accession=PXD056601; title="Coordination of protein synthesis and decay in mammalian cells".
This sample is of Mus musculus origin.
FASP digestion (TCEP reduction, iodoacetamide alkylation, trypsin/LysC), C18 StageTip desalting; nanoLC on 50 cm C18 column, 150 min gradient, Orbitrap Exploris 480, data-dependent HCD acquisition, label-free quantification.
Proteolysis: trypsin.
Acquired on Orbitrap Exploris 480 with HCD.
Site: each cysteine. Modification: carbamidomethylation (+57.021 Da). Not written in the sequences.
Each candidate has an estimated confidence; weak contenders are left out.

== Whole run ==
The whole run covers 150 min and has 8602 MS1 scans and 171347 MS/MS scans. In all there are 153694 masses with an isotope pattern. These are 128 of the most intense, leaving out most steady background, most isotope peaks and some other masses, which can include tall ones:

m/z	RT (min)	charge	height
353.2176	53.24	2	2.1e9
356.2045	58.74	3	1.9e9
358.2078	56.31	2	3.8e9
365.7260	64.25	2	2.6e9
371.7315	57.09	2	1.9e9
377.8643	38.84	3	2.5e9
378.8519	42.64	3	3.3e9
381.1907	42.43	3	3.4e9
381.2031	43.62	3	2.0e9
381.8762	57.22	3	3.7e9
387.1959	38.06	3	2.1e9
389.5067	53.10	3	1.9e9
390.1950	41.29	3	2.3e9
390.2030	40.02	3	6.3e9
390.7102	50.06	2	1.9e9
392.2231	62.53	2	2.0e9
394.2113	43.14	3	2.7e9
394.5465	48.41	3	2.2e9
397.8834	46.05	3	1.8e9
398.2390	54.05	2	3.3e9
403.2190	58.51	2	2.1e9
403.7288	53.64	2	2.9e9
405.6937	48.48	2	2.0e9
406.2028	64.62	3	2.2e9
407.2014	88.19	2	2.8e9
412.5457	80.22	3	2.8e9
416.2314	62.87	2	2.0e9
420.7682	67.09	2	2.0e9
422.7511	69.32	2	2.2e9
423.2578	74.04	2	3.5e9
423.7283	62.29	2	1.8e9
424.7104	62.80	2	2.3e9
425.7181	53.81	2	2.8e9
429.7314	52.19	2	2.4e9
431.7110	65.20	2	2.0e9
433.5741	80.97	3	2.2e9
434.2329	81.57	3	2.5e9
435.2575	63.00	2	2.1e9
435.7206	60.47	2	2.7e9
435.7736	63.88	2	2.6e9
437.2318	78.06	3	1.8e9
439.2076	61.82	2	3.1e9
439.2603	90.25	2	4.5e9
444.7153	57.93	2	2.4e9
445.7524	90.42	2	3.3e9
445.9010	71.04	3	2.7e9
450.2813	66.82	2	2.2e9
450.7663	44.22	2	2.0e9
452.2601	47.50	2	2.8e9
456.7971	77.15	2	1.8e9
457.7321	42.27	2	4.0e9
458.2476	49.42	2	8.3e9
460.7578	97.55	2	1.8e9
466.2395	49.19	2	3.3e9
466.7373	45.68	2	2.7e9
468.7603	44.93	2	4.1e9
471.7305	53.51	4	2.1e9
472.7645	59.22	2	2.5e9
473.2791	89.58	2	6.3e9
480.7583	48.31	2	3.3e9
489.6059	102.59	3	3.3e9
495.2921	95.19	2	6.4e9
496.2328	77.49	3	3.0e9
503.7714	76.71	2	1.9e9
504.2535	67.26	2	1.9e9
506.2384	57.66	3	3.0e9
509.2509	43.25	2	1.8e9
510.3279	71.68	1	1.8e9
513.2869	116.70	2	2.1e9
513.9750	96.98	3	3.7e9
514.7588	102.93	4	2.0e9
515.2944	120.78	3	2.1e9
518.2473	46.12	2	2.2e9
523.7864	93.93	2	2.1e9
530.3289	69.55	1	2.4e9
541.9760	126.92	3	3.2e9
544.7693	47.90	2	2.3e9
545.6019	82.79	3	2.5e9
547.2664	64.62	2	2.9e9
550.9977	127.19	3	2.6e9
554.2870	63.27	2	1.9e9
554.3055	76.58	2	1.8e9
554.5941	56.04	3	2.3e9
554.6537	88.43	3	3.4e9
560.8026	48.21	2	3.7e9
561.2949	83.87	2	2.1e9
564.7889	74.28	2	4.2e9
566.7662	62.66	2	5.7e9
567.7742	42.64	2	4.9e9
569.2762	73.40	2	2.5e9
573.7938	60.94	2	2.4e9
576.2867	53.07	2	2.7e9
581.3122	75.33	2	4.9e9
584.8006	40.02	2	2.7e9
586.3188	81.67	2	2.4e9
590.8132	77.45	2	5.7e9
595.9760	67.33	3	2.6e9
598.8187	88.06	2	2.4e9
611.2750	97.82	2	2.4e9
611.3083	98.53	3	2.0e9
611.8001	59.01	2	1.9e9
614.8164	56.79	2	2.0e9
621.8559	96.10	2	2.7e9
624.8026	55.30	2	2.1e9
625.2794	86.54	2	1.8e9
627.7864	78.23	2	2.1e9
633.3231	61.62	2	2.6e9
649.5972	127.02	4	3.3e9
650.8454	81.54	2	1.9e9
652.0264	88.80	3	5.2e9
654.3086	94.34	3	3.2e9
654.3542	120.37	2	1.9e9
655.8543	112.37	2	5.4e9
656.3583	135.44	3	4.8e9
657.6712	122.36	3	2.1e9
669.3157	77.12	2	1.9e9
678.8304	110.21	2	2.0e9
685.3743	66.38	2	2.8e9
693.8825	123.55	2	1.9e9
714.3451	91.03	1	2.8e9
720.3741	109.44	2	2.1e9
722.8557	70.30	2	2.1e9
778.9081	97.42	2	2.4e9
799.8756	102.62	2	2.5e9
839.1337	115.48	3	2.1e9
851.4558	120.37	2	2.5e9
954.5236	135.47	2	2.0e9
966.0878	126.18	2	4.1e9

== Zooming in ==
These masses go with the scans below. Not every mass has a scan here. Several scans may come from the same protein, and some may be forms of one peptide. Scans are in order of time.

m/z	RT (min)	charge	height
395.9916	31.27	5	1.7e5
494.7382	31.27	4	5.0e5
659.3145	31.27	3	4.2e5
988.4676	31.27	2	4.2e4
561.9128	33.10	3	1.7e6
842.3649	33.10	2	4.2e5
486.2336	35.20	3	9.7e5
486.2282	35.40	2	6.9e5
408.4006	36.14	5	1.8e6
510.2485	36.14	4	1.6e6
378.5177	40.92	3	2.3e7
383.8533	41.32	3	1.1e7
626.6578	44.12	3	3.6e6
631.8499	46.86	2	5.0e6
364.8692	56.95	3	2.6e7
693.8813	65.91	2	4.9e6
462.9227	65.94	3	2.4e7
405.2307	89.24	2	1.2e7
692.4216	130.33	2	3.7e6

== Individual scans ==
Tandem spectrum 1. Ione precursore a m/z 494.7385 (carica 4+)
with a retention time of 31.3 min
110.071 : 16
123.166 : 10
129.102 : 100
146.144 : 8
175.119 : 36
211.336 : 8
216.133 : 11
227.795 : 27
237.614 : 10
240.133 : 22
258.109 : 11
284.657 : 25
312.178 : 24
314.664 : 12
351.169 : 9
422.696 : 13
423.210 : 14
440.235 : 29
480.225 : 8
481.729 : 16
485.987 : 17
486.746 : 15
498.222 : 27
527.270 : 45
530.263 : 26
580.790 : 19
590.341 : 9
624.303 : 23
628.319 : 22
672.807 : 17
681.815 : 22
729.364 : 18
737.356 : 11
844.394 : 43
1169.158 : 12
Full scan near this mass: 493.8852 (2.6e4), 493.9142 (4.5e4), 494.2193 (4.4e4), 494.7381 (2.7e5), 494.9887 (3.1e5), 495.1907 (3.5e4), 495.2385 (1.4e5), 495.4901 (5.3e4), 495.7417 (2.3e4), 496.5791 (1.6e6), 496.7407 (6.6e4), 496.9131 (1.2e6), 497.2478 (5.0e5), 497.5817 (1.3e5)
Assignments: 175.12 y1 +R, 312.18 y2 +H, 440.24 y3 +Q, 527.27 y4 +S, 628.32 y5 +T, 314.66 y5++, 729.36 y6 +T, 844.39 y7 +D, 422.70 y7++, 486.75 y8++ +K, 530.26 y9++ +S, 580.79 y10++ +T, 681.82 y12++ +DS, 624.30 b11++, 423.21 y3-NH3, 672.81 y12-H2O++, 240.13 b2-NH3, 498.22 b4-NH3, 216.13 internal-SK, 110.07 imm(H)
Proposed peptide: QKEEVDSTSKDTTSQHR, probability 99%
From: PHD finger protein 3 (Phf3, B2RQG2)

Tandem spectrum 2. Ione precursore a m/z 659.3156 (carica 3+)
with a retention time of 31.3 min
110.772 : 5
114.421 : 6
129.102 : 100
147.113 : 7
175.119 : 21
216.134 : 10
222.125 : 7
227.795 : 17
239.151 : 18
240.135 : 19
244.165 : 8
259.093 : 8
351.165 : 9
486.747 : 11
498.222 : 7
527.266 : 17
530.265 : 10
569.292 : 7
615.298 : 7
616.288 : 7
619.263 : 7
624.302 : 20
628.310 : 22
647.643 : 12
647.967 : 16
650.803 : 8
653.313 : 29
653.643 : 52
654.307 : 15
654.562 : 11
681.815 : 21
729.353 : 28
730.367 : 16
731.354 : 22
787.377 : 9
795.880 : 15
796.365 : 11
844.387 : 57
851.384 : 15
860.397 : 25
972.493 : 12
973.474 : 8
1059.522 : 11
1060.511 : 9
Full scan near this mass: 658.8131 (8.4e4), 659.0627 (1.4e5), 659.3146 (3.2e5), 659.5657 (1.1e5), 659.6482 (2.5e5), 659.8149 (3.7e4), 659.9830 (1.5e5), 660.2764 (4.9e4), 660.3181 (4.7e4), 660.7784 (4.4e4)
Same neutral mass as scan 1, at another charge and at about the same time. The peaks in common include scan 1's b11++, y1, y4, y5, y7, y8++, y9++ and y12++.
Assignments: 175.12 y1 +R, 527.27 y4 +SQH, 628.31 y5 +T, 844.39 y7 +DT, 972.49 y8 +K, 486.75 y8++, 1059.52 y9 +S, 530.27 y9++, 681.82 y12++ +DST, 731.35 y13++ +V, 795.88 y14++ +E, 860.40 y15++ +E, 729.35 b6, 624.30 b11++, 615.30 y11-H2O++, 851.38 y15-H2O++, 239.15 b2-H2O, 240.14 b2-NH3, 498.22 b4-NH3, 653.31 prec-H2O+++, 653.64 prec-NH3+++, 216.13 internal-SK, 259.09 internal-EE
Proposed peptide: QKEEVDSTSKDTTSQHR, probability 99%
From: PHD finger protein 3 (Phf3, B2RQG2)

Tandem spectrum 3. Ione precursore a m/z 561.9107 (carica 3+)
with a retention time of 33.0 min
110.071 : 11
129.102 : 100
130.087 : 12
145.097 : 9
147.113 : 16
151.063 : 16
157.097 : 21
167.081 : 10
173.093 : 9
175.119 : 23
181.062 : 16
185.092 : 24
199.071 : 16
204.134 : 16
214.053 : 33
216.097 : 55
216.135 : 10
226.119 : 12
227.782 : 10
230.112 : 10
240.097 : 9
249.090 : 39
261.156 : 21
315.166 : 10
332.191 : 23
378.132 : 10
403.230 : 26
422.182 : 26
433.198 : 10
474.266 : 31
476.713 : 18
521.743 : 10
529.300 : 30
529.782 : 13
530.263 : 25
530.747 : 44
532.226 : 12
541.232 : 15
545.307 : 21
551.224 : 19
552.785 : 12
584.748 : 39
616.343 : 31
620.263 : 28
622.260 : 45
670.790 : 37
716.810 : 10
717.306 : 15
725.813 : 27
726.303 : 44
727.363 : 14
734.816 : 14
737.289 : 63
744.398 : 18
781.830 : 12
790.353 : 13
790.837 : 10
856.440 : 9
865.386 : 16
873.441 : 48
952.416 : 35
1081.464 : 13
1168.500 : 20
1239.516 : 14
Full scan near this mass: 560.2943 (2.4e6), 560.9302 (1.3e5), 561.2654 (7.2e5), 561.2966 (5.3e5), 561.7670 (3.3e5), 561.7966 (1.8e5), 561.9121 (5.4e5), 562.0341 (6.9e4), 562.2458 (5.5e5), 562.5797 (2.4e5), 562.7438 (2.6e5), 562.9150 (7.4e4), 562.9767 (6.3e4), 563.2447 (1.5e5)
Assignments: 175.12 y1 +R, 422.18 y3 +SC, 551.22 y4 +E, 622.26 y5 +A, 737.29 y6 +D, 865.39 y7 +K, 433.20 y7++, 952.42 y8 +S, 476.71 y8++, 1081.46 y9 +E, 541.23 y9++, 1168.50 y10 +S, 584.75 y10++, 1239.52 y11 +A, 620.26 y11++, 670.79 y12++ +T, 734.82 y13++ +Q, 216.10 b2 +SQ, 532.23 y9-H2O++, 725.81 y13-H2O++, 726.30 y13-NH3++, 199.07 b2-NH3, 145.10 internal-TA-CO, 173.09 internal-TA, 216.14 internal-SK, 230.11 internal-QT, 315.17 internal-KDA
Proposed peptide: SQQTASESKDAESCR, probability 99%
From: PHD finger protein 3 (Phf3, B2RQG2)
Apparently also in the isolation window: TM[Oxidation]EQAAAAANK [z=2] - 147.11 y1, 249.09 b2, 261.16 y2, 332.19 y3, 378.13 b3, 403.23 y4, 474.27 y5, 545.31 y6, 616.34 y7, 744.40 y8, 873.44 y9

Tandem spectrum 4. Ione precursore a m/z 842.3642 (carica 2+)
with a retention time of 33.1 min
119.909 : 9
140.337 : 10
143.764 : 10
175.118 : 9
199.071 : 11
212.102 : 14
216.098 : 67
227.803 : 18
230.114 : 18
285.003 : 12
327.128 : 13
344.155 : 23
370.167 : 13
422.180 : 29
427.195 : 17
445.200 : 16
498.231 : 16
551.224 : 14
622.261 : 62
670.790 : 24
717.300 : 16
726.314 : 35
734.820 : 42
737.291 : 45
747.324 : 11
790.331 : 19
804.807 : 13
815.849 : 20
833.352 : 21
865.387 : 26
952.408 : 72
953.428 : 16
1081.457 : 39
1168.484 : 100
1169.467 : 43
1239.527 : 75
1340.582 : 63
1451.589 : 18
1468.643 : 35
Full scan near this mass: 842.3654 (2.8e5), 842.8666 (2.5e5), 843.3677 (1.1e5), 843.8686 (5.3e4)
The same neutral mass as scan 3, in a different charge state and at about the same time. Shared peaks include scan 3's y6, y7, y8, y9, y10, y11, y12++ and y13++.
Assignments: 175.12 y1 +R, 422.18 y3 +SC, 551.22 y4 +E, 622.26 y5 +A, 737.29 y6 +D, 865.39 y7 +K, 952.41 y8 +S, 1081.46 y9 +E, 1168.48 y10 +S, 1239.53 y11 +A, 1340.58 y12 +T, 670.79 y12++, 1468.64 y13 +Q, 734.82 y13++, 216.10 b2 +SQ, 344.16 b3 +Q, 445.20 b4 +T, 1451.59 y13-NH3, 726.31 y13-NH3++, 790.33 y14-NH3++, 199.07 b2-NH3, 327.13 b3-NH3, 427.20 b4-H2O, 498.23 b5-H2O, 833.35 prec-H2O++, 212.10 internal-QT-H2O, 230.11 internal-QT
Proposed peptide: SQQTASESKDAESCR, probability 99%
From: PHD finger protein 3 (Phf3, B2RQG2)

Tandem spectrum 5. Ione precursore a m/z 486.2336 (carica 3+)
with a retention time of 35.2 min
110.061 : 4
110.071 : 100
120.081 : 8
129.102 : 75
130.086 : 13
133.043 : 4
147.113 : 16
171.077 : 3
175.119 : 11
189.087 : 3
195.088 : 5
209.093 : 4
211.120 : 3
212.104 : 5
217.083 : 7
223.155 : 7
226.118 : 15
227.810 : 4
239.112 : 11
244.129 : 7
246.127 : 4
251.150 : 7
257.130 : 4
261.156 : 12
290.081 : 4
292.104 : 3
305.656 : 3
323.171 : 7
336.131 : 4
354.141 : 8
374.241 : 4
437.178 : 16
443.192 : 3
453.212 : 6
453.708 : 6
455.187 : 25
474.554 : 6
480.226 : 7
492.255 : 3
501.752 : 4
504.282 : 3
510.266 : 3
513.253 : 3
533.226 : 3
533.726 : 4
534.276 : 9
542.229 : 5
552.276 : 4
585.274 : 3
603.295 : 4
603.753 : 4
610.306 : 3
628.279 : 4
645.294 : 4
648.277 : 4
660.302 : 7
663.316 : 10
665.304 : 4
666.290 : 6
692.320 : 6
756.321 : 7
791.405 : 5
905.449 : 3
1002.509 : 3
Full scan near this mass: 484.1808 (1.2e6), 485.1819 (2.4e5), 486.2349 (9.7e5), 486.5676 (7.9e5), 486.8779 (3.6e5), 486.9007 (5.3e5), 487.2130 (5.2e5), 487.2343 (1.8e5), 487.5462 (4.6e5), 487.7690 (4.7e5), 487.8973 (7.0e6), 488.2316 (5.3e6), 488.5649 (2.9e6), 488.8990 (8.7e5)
Assignments: 147.11 y1 +K, 261.16 y2 +N, 374.24 y3 +I, 534.28 y4 +C, 663.32 y5 +E, 791.41 y6 +K, 905.45 y7 +N, 1002.51 y8 +P, 501.75 y8++, 552.28 y9++ +T, 239.11 b2 +HT, 354.14 b3 +D, 455.19 b4 +T, 666.29 b6 +PN, 542.23 b9++ +KEC, 129.10 y1-H2O, 130.09 y1-NH3, 244.13 y2-NH3, 645.29 y5-H2O, 336.13 b3-H2O, 437.18 b4-H2O, 648.28 b6-H2O, 453.21 b8-H2O++, 453.71 b8-NH3++, 533.23 b9-H2O++, 533.73 b9-NH3++, 211.12 a2, 480.23 prec-H2O+++, 189.09 internal-TD-CO, 212.10 internal-PN, 217.08 internal-TD, 290.08 internal-EC, 110.07 imm(H), 133.04 imm(C(cam))
Proposed peptide: HTDTPNKECINK, probability 99%
From: Zinc finger, C3H1-type containing (Zfc3h1, B2RT41)

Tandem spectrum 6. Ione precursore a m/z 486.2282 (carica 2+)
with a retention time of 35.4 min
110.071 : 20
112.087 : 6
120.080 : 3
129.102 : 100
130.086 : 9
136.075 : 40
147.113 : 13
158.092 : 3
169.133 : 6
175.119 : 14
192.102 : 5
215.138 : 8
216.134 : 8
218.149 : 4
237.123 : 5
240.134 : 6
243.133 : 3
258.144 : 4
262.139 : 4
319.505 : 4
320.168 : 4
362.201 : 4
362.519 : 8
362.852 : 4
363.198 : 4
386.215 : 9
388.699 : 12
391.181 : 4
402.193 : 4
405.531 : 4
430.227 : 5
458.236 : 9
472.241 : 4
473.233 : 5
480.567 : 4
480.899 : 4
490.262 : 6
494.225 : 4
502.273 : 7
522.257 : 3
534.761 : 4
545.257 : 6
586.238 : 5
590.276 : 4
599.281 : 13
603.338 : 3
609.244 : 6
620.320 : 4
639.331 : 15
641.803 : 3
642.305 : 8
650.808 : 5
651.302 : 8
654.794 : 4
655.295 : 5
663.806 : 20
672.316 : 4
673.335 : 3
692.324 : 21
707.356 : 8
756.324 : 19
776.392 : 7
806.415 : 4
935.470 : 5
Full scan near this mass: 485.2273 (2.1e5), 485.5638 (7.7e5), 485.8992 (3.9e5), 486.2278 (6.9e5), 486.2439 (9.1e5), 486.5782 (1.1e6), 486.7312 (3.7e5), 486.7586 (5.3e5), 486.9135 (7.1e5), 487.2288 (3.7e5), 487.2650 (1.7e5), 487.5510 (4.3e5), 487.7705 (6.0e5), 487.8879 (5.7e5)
Assignments: 147.11 y1 +K, 218.15 y2 +A, 494.23 y4 +EM[Oxidation], 609.24 y5 +D, 756.32 y6 +F, 216.13 b2 +SK, 363.20 b3 +F, 129.10 y1-H2O, 130.09 y1-NH3, 430.23 y4-CH4SO, 545.26 y5-CH4SO, 692.32 y6-CH4SO, 120.08 imm(F)
Proposed peptide: SKFDEM[Oxidation]AK, probability 90%
From: High mobility group protein B3 (Hmgb3, O54879)
Apparently also in the isolation window: YTEKEVSTKEDK [z=3] - 262.14 y2, 391.18 y3, 522.26 b4, 620.32 y5, 707.36 y6, 935.47 y8

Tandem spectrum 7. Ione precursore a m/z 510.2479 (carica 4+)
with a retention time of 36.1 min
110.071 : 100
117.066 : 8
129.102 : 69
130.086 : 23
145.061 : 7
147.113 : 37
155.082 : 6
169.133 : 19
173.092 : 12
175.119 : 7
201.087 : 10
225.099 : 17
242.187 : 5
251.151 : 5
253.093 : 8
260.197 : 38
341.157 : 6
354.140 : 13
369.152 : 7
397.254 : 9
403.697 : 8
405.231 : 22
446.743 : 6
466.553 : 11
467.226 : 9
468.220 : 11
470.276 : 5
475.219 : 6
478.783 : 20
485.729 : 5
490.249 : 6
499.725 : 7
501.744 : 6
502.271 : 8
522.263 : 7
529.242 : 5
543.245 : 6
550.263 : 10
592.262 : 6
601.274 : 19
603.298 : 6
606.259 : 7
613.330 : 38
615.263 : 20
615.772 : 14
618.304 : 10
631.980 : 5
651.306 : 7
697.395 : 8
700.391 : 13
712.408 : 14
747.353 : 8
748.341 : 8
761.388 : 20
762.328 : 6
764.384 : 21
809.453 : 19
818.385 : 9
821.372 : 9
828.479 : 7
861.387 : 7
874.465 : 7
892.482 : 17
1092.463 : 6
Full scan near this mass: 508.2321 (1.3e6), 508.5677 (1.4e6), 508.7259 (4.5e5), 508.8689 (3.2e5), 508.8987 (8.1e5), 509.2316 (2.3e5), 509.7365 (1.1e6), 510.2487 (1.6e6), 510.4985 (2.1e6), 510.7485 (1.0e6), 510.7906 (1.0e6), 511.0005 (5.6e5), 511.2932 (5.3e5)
Assignments: 147.11 y1 +K, 260.20 y2 +L, 397.25 y3 +H, 613.33 y5 +SE, 809.45 y7 +PV, 405.23 y7++, 631.98 y16+++, 145.06 b2 +GS, 369.15 b4 +SH, 468.22 b5 +V, 1092.46 b10, 615.26 b11++ +H, 821.37 b15++, 129.10 y1-H2O, 130.09 y1-NH3, 242.19 y2-H2O, 522.26 y9-H2O++, 606.26 b11-H2O++, 748.34 b14-NH3++, 117.07 a2, 341.16 a4, 225.10 internal-SH, 251.15 internal-HL, 253.09 internal-HD, 354.14 internal-SEH, 467.23 internal-SEHL, 550.26 internal-PVSEH, 110.07 imm(H)
Proposed peptide: GSSHVKDEHDHPVSEHLK, probability 99%
From: PHD finger protein 3 (Phf3, B2RQG2)
Apparently also in the isolation window: KKLEM[Oxidation]DLK [z=2] - 651.31 y5, 761.39 b6, 764.38 y6, 874.47 b7, 892.48 y7

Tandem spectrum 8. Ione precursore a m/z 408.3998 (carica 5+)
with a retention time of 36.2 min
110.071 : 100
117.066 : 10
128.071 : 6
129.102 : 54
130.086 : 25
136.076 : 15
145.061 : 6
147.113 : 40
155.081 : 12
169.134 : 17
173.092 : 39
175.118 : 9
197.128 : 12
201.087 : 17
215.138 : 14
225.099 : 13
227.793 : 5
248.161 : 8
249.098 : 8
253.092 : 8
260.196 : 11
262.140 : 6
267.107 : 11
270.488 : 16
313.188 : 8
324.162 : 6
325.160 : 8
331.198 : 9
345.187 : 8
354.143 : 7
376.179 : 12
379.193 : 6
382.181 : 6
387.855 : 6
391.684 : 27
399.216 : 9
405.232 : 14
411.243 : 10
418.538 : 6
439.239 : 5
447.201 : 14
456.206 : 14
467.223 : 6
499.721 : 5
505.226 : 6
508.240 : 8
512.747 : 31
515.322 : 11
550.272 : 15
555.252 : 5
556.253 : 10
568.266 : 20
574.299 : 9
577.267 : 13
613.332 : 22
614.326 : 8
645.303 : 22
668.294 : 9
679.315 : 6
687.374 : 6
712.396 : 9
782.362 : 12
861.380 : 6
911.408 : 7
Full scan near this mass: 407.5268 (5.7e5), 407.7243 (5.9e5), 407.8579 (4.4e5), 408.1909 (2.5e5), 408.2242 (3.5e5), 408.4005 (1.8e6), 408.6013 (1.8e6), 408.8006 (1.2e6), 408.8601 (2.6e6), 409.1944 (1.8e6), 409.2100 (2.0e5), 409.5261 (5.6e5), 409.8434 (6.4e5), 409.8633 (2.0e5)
Same neutral mass as scan 7, at another charge and at about the same time. Recurring here: scan 7's b2, y1, y2, y5 and y7++.
Assignments: 147.11 y1 +K, 260.20 y2 +L, 613.33 y5 +SEH, 712.40 y6 +V, 405.23 y7++ +P, 270.49 y7+++, 145.06 b2 +GS, 129.10 y1-H2O, 130.09 y1-NH3, 117.07 a2, 354.14 internal-SEH, 467.22 internal-SEHL, 110.07 imm(H)
Proposed peptide: GSSHVKDEHDHPVSEHLK, probability 90%
From: PHD finger protein 3 (Phf3, B2RQG2)
Apparently also in the isolation window: AEIEHHEMTK [z=3] - 201.09 b2, 248.16 y2, 508.24 y4, 645.30 y5, 782.36 y6, 911.41 y7

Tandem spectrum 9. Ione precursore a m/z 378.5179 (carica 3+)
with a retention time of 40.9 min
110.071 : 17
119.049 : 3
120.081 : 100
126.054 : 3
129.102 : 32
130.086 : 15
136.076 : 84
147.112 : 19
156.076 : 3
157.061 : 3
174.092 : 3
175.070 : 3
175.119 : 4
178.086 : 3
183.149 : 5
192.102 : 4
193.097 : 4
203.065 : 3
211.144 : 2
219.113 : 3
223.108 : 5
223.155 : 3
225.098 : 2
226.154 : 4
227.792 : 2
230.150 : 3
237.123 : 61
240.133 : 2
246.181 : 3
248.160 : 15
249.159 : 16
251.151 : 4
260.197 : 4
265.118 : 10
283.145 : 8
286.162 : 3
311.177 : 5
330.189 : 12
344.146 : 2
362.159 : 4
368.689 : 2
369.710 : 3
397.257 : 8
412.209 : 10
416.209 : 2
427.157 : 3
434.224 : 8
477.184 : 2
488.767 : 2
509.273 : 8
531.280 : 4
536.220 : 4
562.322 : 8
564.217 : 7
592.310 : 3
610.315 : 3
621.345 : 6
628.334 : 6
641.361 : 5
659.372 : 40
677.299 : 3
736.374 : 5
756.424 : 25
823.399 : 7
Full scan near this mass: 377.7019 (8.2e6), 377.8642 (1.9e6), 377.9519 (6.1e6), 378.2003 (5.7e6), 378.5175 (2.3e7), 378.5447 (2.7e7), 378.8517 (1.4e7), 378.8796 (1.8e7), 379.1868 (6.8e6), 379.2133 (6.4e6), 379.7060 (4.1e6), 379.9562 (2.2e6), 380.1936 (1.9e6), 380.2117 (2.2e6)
Assignments: 147.11 y1 +K, 260.20 y2 +L, 397.26 y3 +H, 621.35 y5 +SH, 311.18 y5++, 736.37 y6 +D, 368.69 y6++, 823.40 y7 +S, 412.21 y7++, 129.10 y1-H2O, 130.09 y1-NH3, 283.15 a2, 175.07 internal-SD-CO, 203.07 internal-SD, 223.16 internal-HL-CO, 225.10 internal-SH, 251.15 internal-HL, 344.15 internal-SHH-H2O, 362.16 internal-SHH, 427.16 internal-SDSH, 477.18 internal-DSHH, 110.07 imm(H), 120.08 imm(F), 136.08 imm(Y)
Proposed peptide: FYSDSHHLK, probability 99%
From: PHD finger protein 3 (Phf3, B2RQG2)
Apparently also in the isolation window: TYIPPKGETK [z=3] - 248.16 y2, 265.12 b2, 434.22 y4, 562.32 y5, 659.37 y6, 756.42 y7

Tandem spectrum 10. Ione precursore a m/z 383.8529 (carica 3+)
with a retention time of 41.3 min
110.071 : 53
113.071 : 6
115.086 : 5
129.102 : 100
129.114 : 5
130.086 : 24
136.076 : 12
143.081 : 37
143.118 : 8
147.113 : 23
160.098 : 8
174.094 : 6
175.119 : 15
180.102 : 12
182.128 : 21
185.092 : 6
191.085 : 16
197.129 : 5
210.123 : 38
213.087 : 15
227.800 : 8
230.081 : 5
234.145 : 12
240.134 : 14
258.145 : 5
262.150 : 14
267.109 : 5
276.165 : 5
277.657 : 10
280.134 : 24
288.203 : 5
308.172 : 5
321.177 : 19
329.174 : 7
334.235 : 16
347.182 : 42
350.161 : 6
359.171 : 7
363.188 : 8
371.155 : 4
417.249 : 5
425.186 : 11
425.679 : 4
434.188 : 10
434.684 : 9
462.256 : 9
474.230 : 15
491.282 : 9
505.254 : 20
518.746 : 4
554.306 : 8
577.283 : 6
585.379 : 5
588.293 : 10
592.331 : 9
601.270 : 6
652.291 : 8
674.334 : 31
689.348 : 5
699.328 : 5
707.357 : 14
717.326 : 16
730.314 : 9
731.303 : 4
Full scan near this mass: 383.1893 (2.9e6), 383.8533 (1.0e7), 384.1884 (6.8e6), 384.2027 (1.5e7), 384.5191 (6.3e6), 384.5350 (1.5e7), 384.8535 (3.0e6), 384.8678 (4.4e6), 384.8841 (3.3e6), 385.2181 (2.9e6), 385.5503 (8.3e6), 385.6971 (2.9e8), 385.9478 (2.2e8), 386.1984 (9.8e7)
Assignments: 147.11 y1 +K, 363.19 y3 +SE, 462.26 y4 +V, 577.28 y5 +D, 674.33 y6 +P, 129.10 y1-H2O, 130.09 y1-NH3, 258.15 y2-H2O, 191.09 a2
Proposed peptide: SMEKPDVSEK, probability 90%
From: PHD finger protein 3 (Phf3, B2RQG2)

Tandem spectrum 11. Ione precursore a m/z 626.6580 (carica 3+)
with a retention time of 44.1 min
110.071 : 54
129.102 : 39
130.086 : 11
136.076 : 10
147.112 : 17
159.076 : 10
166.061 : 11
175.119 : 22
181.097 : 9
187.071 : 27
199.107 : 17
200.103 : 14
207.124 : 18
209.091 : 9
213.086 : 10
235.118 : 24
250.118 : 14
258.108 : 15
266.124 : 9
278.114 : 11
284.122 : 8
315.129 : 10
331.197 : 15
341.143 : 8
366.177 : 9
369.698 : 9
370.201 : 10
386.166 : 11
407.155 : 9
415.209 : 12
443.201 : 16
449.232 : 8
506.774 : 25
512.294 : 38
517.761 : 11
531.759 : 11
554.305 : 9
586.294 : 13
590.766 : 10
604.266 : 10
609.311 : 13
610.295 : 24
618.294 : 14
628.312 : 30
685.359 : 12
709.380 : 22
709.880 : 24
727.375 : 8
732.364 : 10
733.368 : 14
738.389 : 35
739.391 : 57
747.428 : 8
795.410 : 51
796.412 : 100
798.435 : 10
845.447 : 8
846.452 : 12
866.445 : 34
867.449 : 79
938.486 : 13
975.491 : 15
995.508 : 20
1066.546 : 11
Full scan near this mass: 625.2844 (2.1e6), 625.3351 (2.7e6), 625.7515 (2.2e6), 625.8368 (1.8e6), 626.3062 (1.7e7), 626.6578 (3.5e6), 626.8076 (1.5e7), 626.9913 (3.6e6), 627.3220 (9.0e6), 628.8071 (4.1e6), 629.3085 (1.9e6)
Assignments: 147.11 y1 +K, 449.23 y4 +SSQ, 586.29 y5 +H, 685.36 y6 +V, 798.44 y7 +L, 709.38 y13++, 866.45 b16++, 129.10 y1-H2O, 130.09 y1-NH3, 975.49 y9-NH3, 209.09 b2-H2O, 443.20 b4-H2O, 531.76 b10-H2O++, 199.11 a2, 110.07 imm(H), 709.88 y13++ isotope
Proposed peptide: EPPHPVQTGHLVHSSQK, probability 90%
From: PHD finger protein 3 (Phf3, B2RQG2)
Apparently also in the isolation window: GEAGAAGPSGPAGPR [z=2] - 175.12 y1, 187.07 b2, 258.11 b3, 315.13 b4, 386.17 b5, 554.31 y6, 738.39 y8, 795.41 y9

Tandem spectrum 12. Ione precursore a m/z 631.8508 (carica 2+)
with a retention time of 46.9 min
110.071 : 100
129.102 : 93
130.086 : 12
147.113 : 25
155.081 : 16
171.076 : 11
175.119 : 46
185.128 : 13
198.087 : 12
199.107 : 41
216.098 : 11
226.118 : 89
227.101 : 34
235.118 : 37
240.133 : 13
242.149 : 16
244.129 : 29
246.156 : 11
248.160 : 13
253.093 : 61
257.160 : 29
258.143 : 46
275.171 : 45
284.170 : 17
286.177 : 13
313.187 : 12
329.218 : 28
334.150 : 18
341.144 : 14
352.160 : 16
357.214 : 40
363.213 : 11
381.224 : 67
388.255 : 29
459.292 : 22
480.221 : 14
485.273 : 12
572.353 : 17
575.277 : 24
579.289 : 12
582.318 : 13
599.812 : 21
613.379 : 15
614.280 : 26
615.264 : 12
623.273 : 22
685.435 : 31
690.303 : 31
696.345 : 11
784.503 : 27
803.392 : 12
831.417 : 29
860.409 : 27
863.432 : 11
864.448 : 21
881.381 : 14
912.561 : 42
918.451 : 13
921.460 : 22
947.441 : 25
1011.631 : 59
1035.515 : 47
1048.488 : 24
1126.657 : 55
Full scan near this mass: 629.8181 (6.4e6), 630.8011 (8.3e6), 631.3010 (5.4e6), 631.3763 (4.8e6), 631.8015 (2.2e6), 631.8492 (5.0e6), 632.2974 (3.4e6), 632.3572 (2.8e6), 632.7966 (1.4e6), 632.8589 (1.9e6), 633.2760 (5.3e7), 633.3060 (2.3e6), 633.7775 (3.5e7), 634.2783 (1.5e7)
Assignments: 147.11 y1 +K, 1035.52 y10, 582.32 y11++ +K, 129.10 y1-H2O, 130.09 y1-NH3
Proposed peptide: VKAENISVSTSK, probability 90%
From: PHD finger protein 3 (Phf3, B2RQG2)
Apparently also in the isolation window: HDVQVLTAKPR [z=2] - 175.12 y1, 253.09 b2, 352.16 b3, 480.22 b4, 572.35 y5, 579.29 b5, 685.44 y6, 784.50 y7, 912.56 y8, 1011.63 y9, 1126.66 y10

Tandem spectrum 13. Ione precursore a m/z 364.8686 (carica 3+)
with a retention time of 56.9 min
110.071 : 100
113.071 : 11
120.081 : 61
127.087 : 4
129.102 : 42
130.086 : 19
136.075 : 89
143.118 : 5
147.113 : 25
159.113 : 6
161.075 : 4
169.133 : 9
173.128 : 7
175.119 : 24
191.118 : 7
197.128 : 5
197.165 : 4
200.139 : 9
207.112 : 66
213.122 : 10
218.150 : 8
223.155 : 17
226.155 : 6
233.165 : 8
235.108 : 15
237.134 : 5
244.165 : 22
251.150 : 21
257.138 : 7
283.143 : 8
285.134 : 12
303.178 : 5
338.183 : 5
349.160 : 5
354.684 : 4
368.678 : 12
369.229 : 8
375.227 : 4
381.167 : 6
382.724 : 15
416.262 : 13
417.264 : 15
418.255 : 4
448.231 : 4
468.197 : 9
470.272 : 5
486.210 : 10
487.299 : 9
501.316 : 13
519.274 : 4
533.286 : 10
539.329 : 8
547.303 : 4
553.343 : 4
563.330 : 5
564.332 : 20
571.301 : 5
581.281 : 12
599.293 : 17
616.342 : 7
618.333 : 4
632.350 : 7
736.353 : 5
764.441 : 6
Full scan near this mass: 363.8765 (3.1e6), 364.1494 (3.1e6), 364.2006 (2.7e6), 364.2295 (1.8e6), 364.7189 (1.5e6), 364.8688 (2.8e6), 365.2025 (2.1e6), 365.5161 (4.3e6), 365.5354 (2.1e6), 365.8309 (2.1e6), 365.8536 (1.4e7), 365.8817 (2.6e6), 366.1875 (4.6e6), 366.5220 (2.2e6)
Assignments: 147.11 y1 +K, 244.17 y2 +P, 285.13 b2 +HF, 486.21 b4 +NS, 599.29 b5 +L, 736.35 b6 +H, 368.68 b6++, 129.10 y1-H2O, 130.09 y1-NH3, 226.16 y2-H2O, 381.17 b3-H2O, 468.20 b4-H2O, 581.28 b5-H2O, 257.14 a2, 571.30 a5, 338.18 internal-SLH, 110.07 imm(H), 120.08 imm(F)
Proposed peptide: HFNSLHIPK, probability 99%
From: MKIAA0187 protein (Bms1, Q6ZQH0)

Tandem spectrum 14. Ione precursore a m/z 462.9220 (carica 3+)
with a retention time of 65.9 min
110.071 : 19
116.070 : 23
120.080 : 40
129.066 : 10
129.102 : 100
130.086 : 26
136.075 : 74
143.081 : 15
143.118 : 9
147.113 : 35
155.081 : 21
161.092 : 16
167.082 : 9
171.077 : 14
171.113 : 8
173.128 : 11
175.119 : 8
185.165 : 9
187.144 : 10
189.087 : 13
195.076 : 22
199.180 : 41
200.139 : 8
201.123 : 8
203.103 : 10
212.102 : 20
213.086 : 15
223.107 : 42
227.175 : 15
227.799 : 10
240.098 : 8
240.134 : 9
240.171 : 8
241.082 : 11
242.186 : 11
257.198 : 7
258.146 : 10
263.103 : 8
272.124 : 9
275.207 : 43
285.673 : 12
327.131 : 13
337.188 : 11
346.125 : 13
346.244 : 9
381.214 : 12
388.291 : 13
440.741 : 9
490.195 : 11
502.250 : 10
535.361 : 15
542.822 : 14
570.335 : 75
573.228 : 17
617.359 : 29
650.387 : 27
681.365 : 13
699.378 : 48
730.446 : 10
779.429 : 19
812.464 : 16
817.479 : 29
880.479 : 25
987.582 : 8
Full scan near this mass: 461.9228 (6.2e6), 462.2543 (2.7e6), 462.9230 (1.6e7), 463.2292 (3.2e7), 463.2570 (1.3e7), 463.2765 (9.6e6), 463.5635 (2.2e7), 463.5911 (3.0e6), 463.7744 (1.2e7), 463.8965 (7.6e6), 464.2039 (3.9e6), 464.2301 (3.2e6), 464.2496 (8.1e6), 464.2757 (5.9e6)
Assignments: 147.11 y1 +K, 275.21 y2 +K, 346.24 y3 +A, 617.36 y6 +GDV, 730.45 y7 +I, 817.48 y8 +S, 987.58 y10 +GI, 542.82 y11++ +P, 189.09 b2 +ST, 129.10 y1-H2O, 130.09 y1-NH3, 257.20 y2-H2O, 171.08 b2-H2O, 161.09 a2
Proposed peptide: STNPGISIGDVAKK, probability 99%
From: High mobility group protein B3 (Hmgb3, O54879)
Apparently also in the isolation window: QESYTEDFIKK [z=3] - 388.29 y3, 535.36 y4, 650.39 y5, 779.43 y6, 880.48 y7

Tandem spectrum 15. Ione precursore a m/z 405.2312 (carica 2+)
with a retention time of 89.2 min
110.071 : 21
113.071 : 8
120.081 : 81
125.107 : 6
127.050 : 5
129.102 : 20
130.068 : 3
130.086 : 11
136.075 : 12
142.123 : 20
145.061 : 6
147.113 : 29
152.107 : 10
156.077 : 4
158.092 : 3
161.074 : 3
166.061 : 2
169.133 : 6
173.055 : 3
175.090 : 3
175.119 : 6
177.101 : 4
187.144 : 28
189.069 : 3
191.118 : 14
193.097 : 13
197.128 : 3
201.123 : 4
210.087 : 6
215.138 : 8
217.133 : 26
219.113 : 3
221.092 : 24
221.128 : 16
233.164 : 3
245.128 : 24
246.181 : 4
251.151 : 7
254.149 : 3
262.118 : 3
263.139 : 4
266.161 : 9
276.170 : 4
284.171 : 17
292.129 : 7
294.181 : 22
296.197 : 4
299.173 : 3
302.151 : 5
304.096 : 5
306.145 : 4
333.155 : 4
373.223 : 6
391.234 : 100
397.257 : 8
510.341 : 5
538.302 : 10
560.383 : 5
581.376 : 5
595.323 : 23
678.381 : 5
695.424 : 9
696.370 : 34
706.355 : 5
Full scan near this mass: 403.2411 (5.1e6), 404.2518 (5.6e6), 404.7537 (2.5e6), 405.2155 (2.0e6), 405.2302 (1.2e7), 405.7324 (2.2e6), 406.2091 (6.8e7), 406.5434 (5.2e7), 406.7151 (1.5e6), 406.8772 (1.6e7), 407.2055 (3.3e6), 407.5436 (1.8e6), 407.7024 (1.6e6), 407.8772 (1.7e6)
Assignments: 147.11 y1 +K, 294.18 y2 +F, 391.23 y3 +P, 538.30 y4 +F, 595.32 y5 +G, 696.37 y6 +T, 215.14 b2 +LT, 129.10 y1-H2O, 130.09 y1-NH3, 276.17 y2-H2O, 373.22 y3-H2O, 197.13 b2-H2O, 254.15 b3-H2O, 187.14 a2, 217.13 internal-FP-CO, 245.13 internal-FP, 302.15 internal-GFP, 306.15 internal-TGF, 120.08 imm(F)
Proposed peptide: LTGFPFK, probability 99%
From: MKIAA0187 protein (Bms1, Q6ZQH0)
Apparently also in the isolation window: DGMAFNALIHK [z=3] - 173.06 b2, 284.17 y2, 304.10 b3, 397.26 y3, 510.34 y4, 581.38 y5, 695.42 y6

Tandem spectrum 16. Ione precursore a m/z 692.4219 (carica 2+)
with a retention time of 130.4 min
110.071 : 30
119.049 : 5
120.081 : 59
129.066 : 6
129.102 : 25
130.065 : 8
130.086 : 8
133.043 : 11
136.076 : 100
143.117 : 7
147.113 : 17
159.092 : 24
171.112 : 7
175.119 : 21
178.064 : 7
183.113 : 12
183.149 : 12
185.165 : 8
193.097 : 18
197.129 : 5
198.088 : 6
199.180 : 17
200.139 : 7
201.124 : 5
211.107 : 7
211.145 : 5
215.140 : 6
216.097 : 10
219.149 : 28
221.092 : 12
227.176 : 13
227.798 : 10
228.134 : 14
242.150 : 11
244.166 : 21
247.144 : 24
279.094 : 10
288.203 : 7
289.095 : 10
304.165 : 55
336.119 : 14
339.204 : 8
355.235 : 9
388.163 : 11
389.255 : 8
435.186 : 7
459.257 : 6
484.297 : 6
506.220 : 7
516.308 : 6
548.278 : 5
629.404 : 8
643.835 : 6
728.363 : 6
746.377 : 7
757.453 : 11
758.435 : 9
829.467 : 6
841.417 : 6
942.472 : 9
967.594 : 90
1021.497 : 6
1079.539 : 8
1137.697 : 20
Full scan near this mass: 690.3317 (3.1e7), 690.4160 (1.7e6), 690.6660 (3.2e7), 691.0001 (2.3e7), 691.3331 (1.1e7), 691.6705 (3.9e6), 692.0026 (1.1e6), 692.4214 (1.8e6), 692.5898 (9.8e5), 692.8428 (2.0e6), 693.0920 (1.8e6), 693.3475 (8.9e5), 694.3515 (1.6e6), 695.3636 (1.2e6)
Assignments: 175.12 y1 +R, 516.31 y4 +LVE, 629.40 y5 +L, 757.45 y6 +Q, 967.59 y8 +PL, 484.30 y8++, 1137.70 y10 +GL, 247.14 b2 +VF, 304.17 b3 +G, 219.15 a2, 339.20 internal-PLQ, 355.24 internal-LQL, 120.08 imm(F)
Proposed peptide: VFGLPLQLLVER, probability 98%
From: Rho GTPase-activating protein SYDE1 (Syde1, Q9DBZ9)

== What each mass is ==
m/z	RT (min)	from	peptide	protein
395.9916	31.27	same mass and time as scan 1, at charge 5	QKEEVDSTSKDTTSQHR	Phf3
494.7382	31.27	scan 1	QKEEVDSTSKDTTSQHR	Phf3
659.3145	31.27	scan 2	QKEEVDSTSKDTTSQHR	Phf3
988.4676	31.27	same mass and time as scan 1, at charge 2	QKEEVDSTSKDTTSQHR	Phf3
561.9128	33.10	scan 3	SQQTASESKDAESCR	Phf3
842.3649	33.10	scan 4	SQQTASESKDAESCR	Phf3
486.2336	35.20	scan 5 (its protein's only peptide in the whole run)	HTDTPNKECINK	Zfc3h1 (rests on one peptide)
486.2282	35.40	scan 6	SKFDEM[Oxidation]AK	Hmgb3
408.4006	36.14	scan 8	GSSHVKDEHDHPVSEHLK	Phf3
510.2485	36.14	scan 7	GSSHVKDEHDHPVSEHLK	Phf3
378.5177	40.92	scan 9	FYSDSHHLK	Phf3
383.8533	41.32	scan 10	SMEKPDVSEK	Phf3
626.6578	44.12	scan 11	EPPHPVQTGHLVHSSQK	Phf3
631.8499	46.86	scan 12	VKAENISVSTSK	Phf3
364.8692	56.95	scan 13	HFNSLHIPK	Bms1
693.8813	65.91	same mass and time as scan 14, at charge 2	STNPGISIGDVAKK	Hmgb3
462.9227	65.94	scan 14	STNPGISIGDVAKK	Hmgb3
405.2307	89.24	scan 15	LTGFPFK	Bms1
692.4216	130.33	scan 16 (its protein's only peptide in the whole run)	VFGLPLQLLVER	Syde1 (rests on one peptide)

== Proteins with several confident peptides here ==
- Scans 1, 2, 3, 4, 7, 8, 9, 10, 11 and 12: 7 peptides of PHD finger protein 3 (Phf3, B2RQG2). These scans cover residues 587-603, 617-634, 1063-1089, 1503-1514, 1644-1658 and 1907-1915 of its 2025 residues.
- Scans 6 and 14: 2 peptides of High mobility group protein B3 (Hmgb3, O54879). These scans cover residues 58-65 and 113-126 of its 200 residues.
- Scans 13 and 15: 2 peptides of MKIAA0187 protein (Bms1, Q6ZQH0). These scans cover residues 1036-1042 and 1167-1175 of its 1287 residues.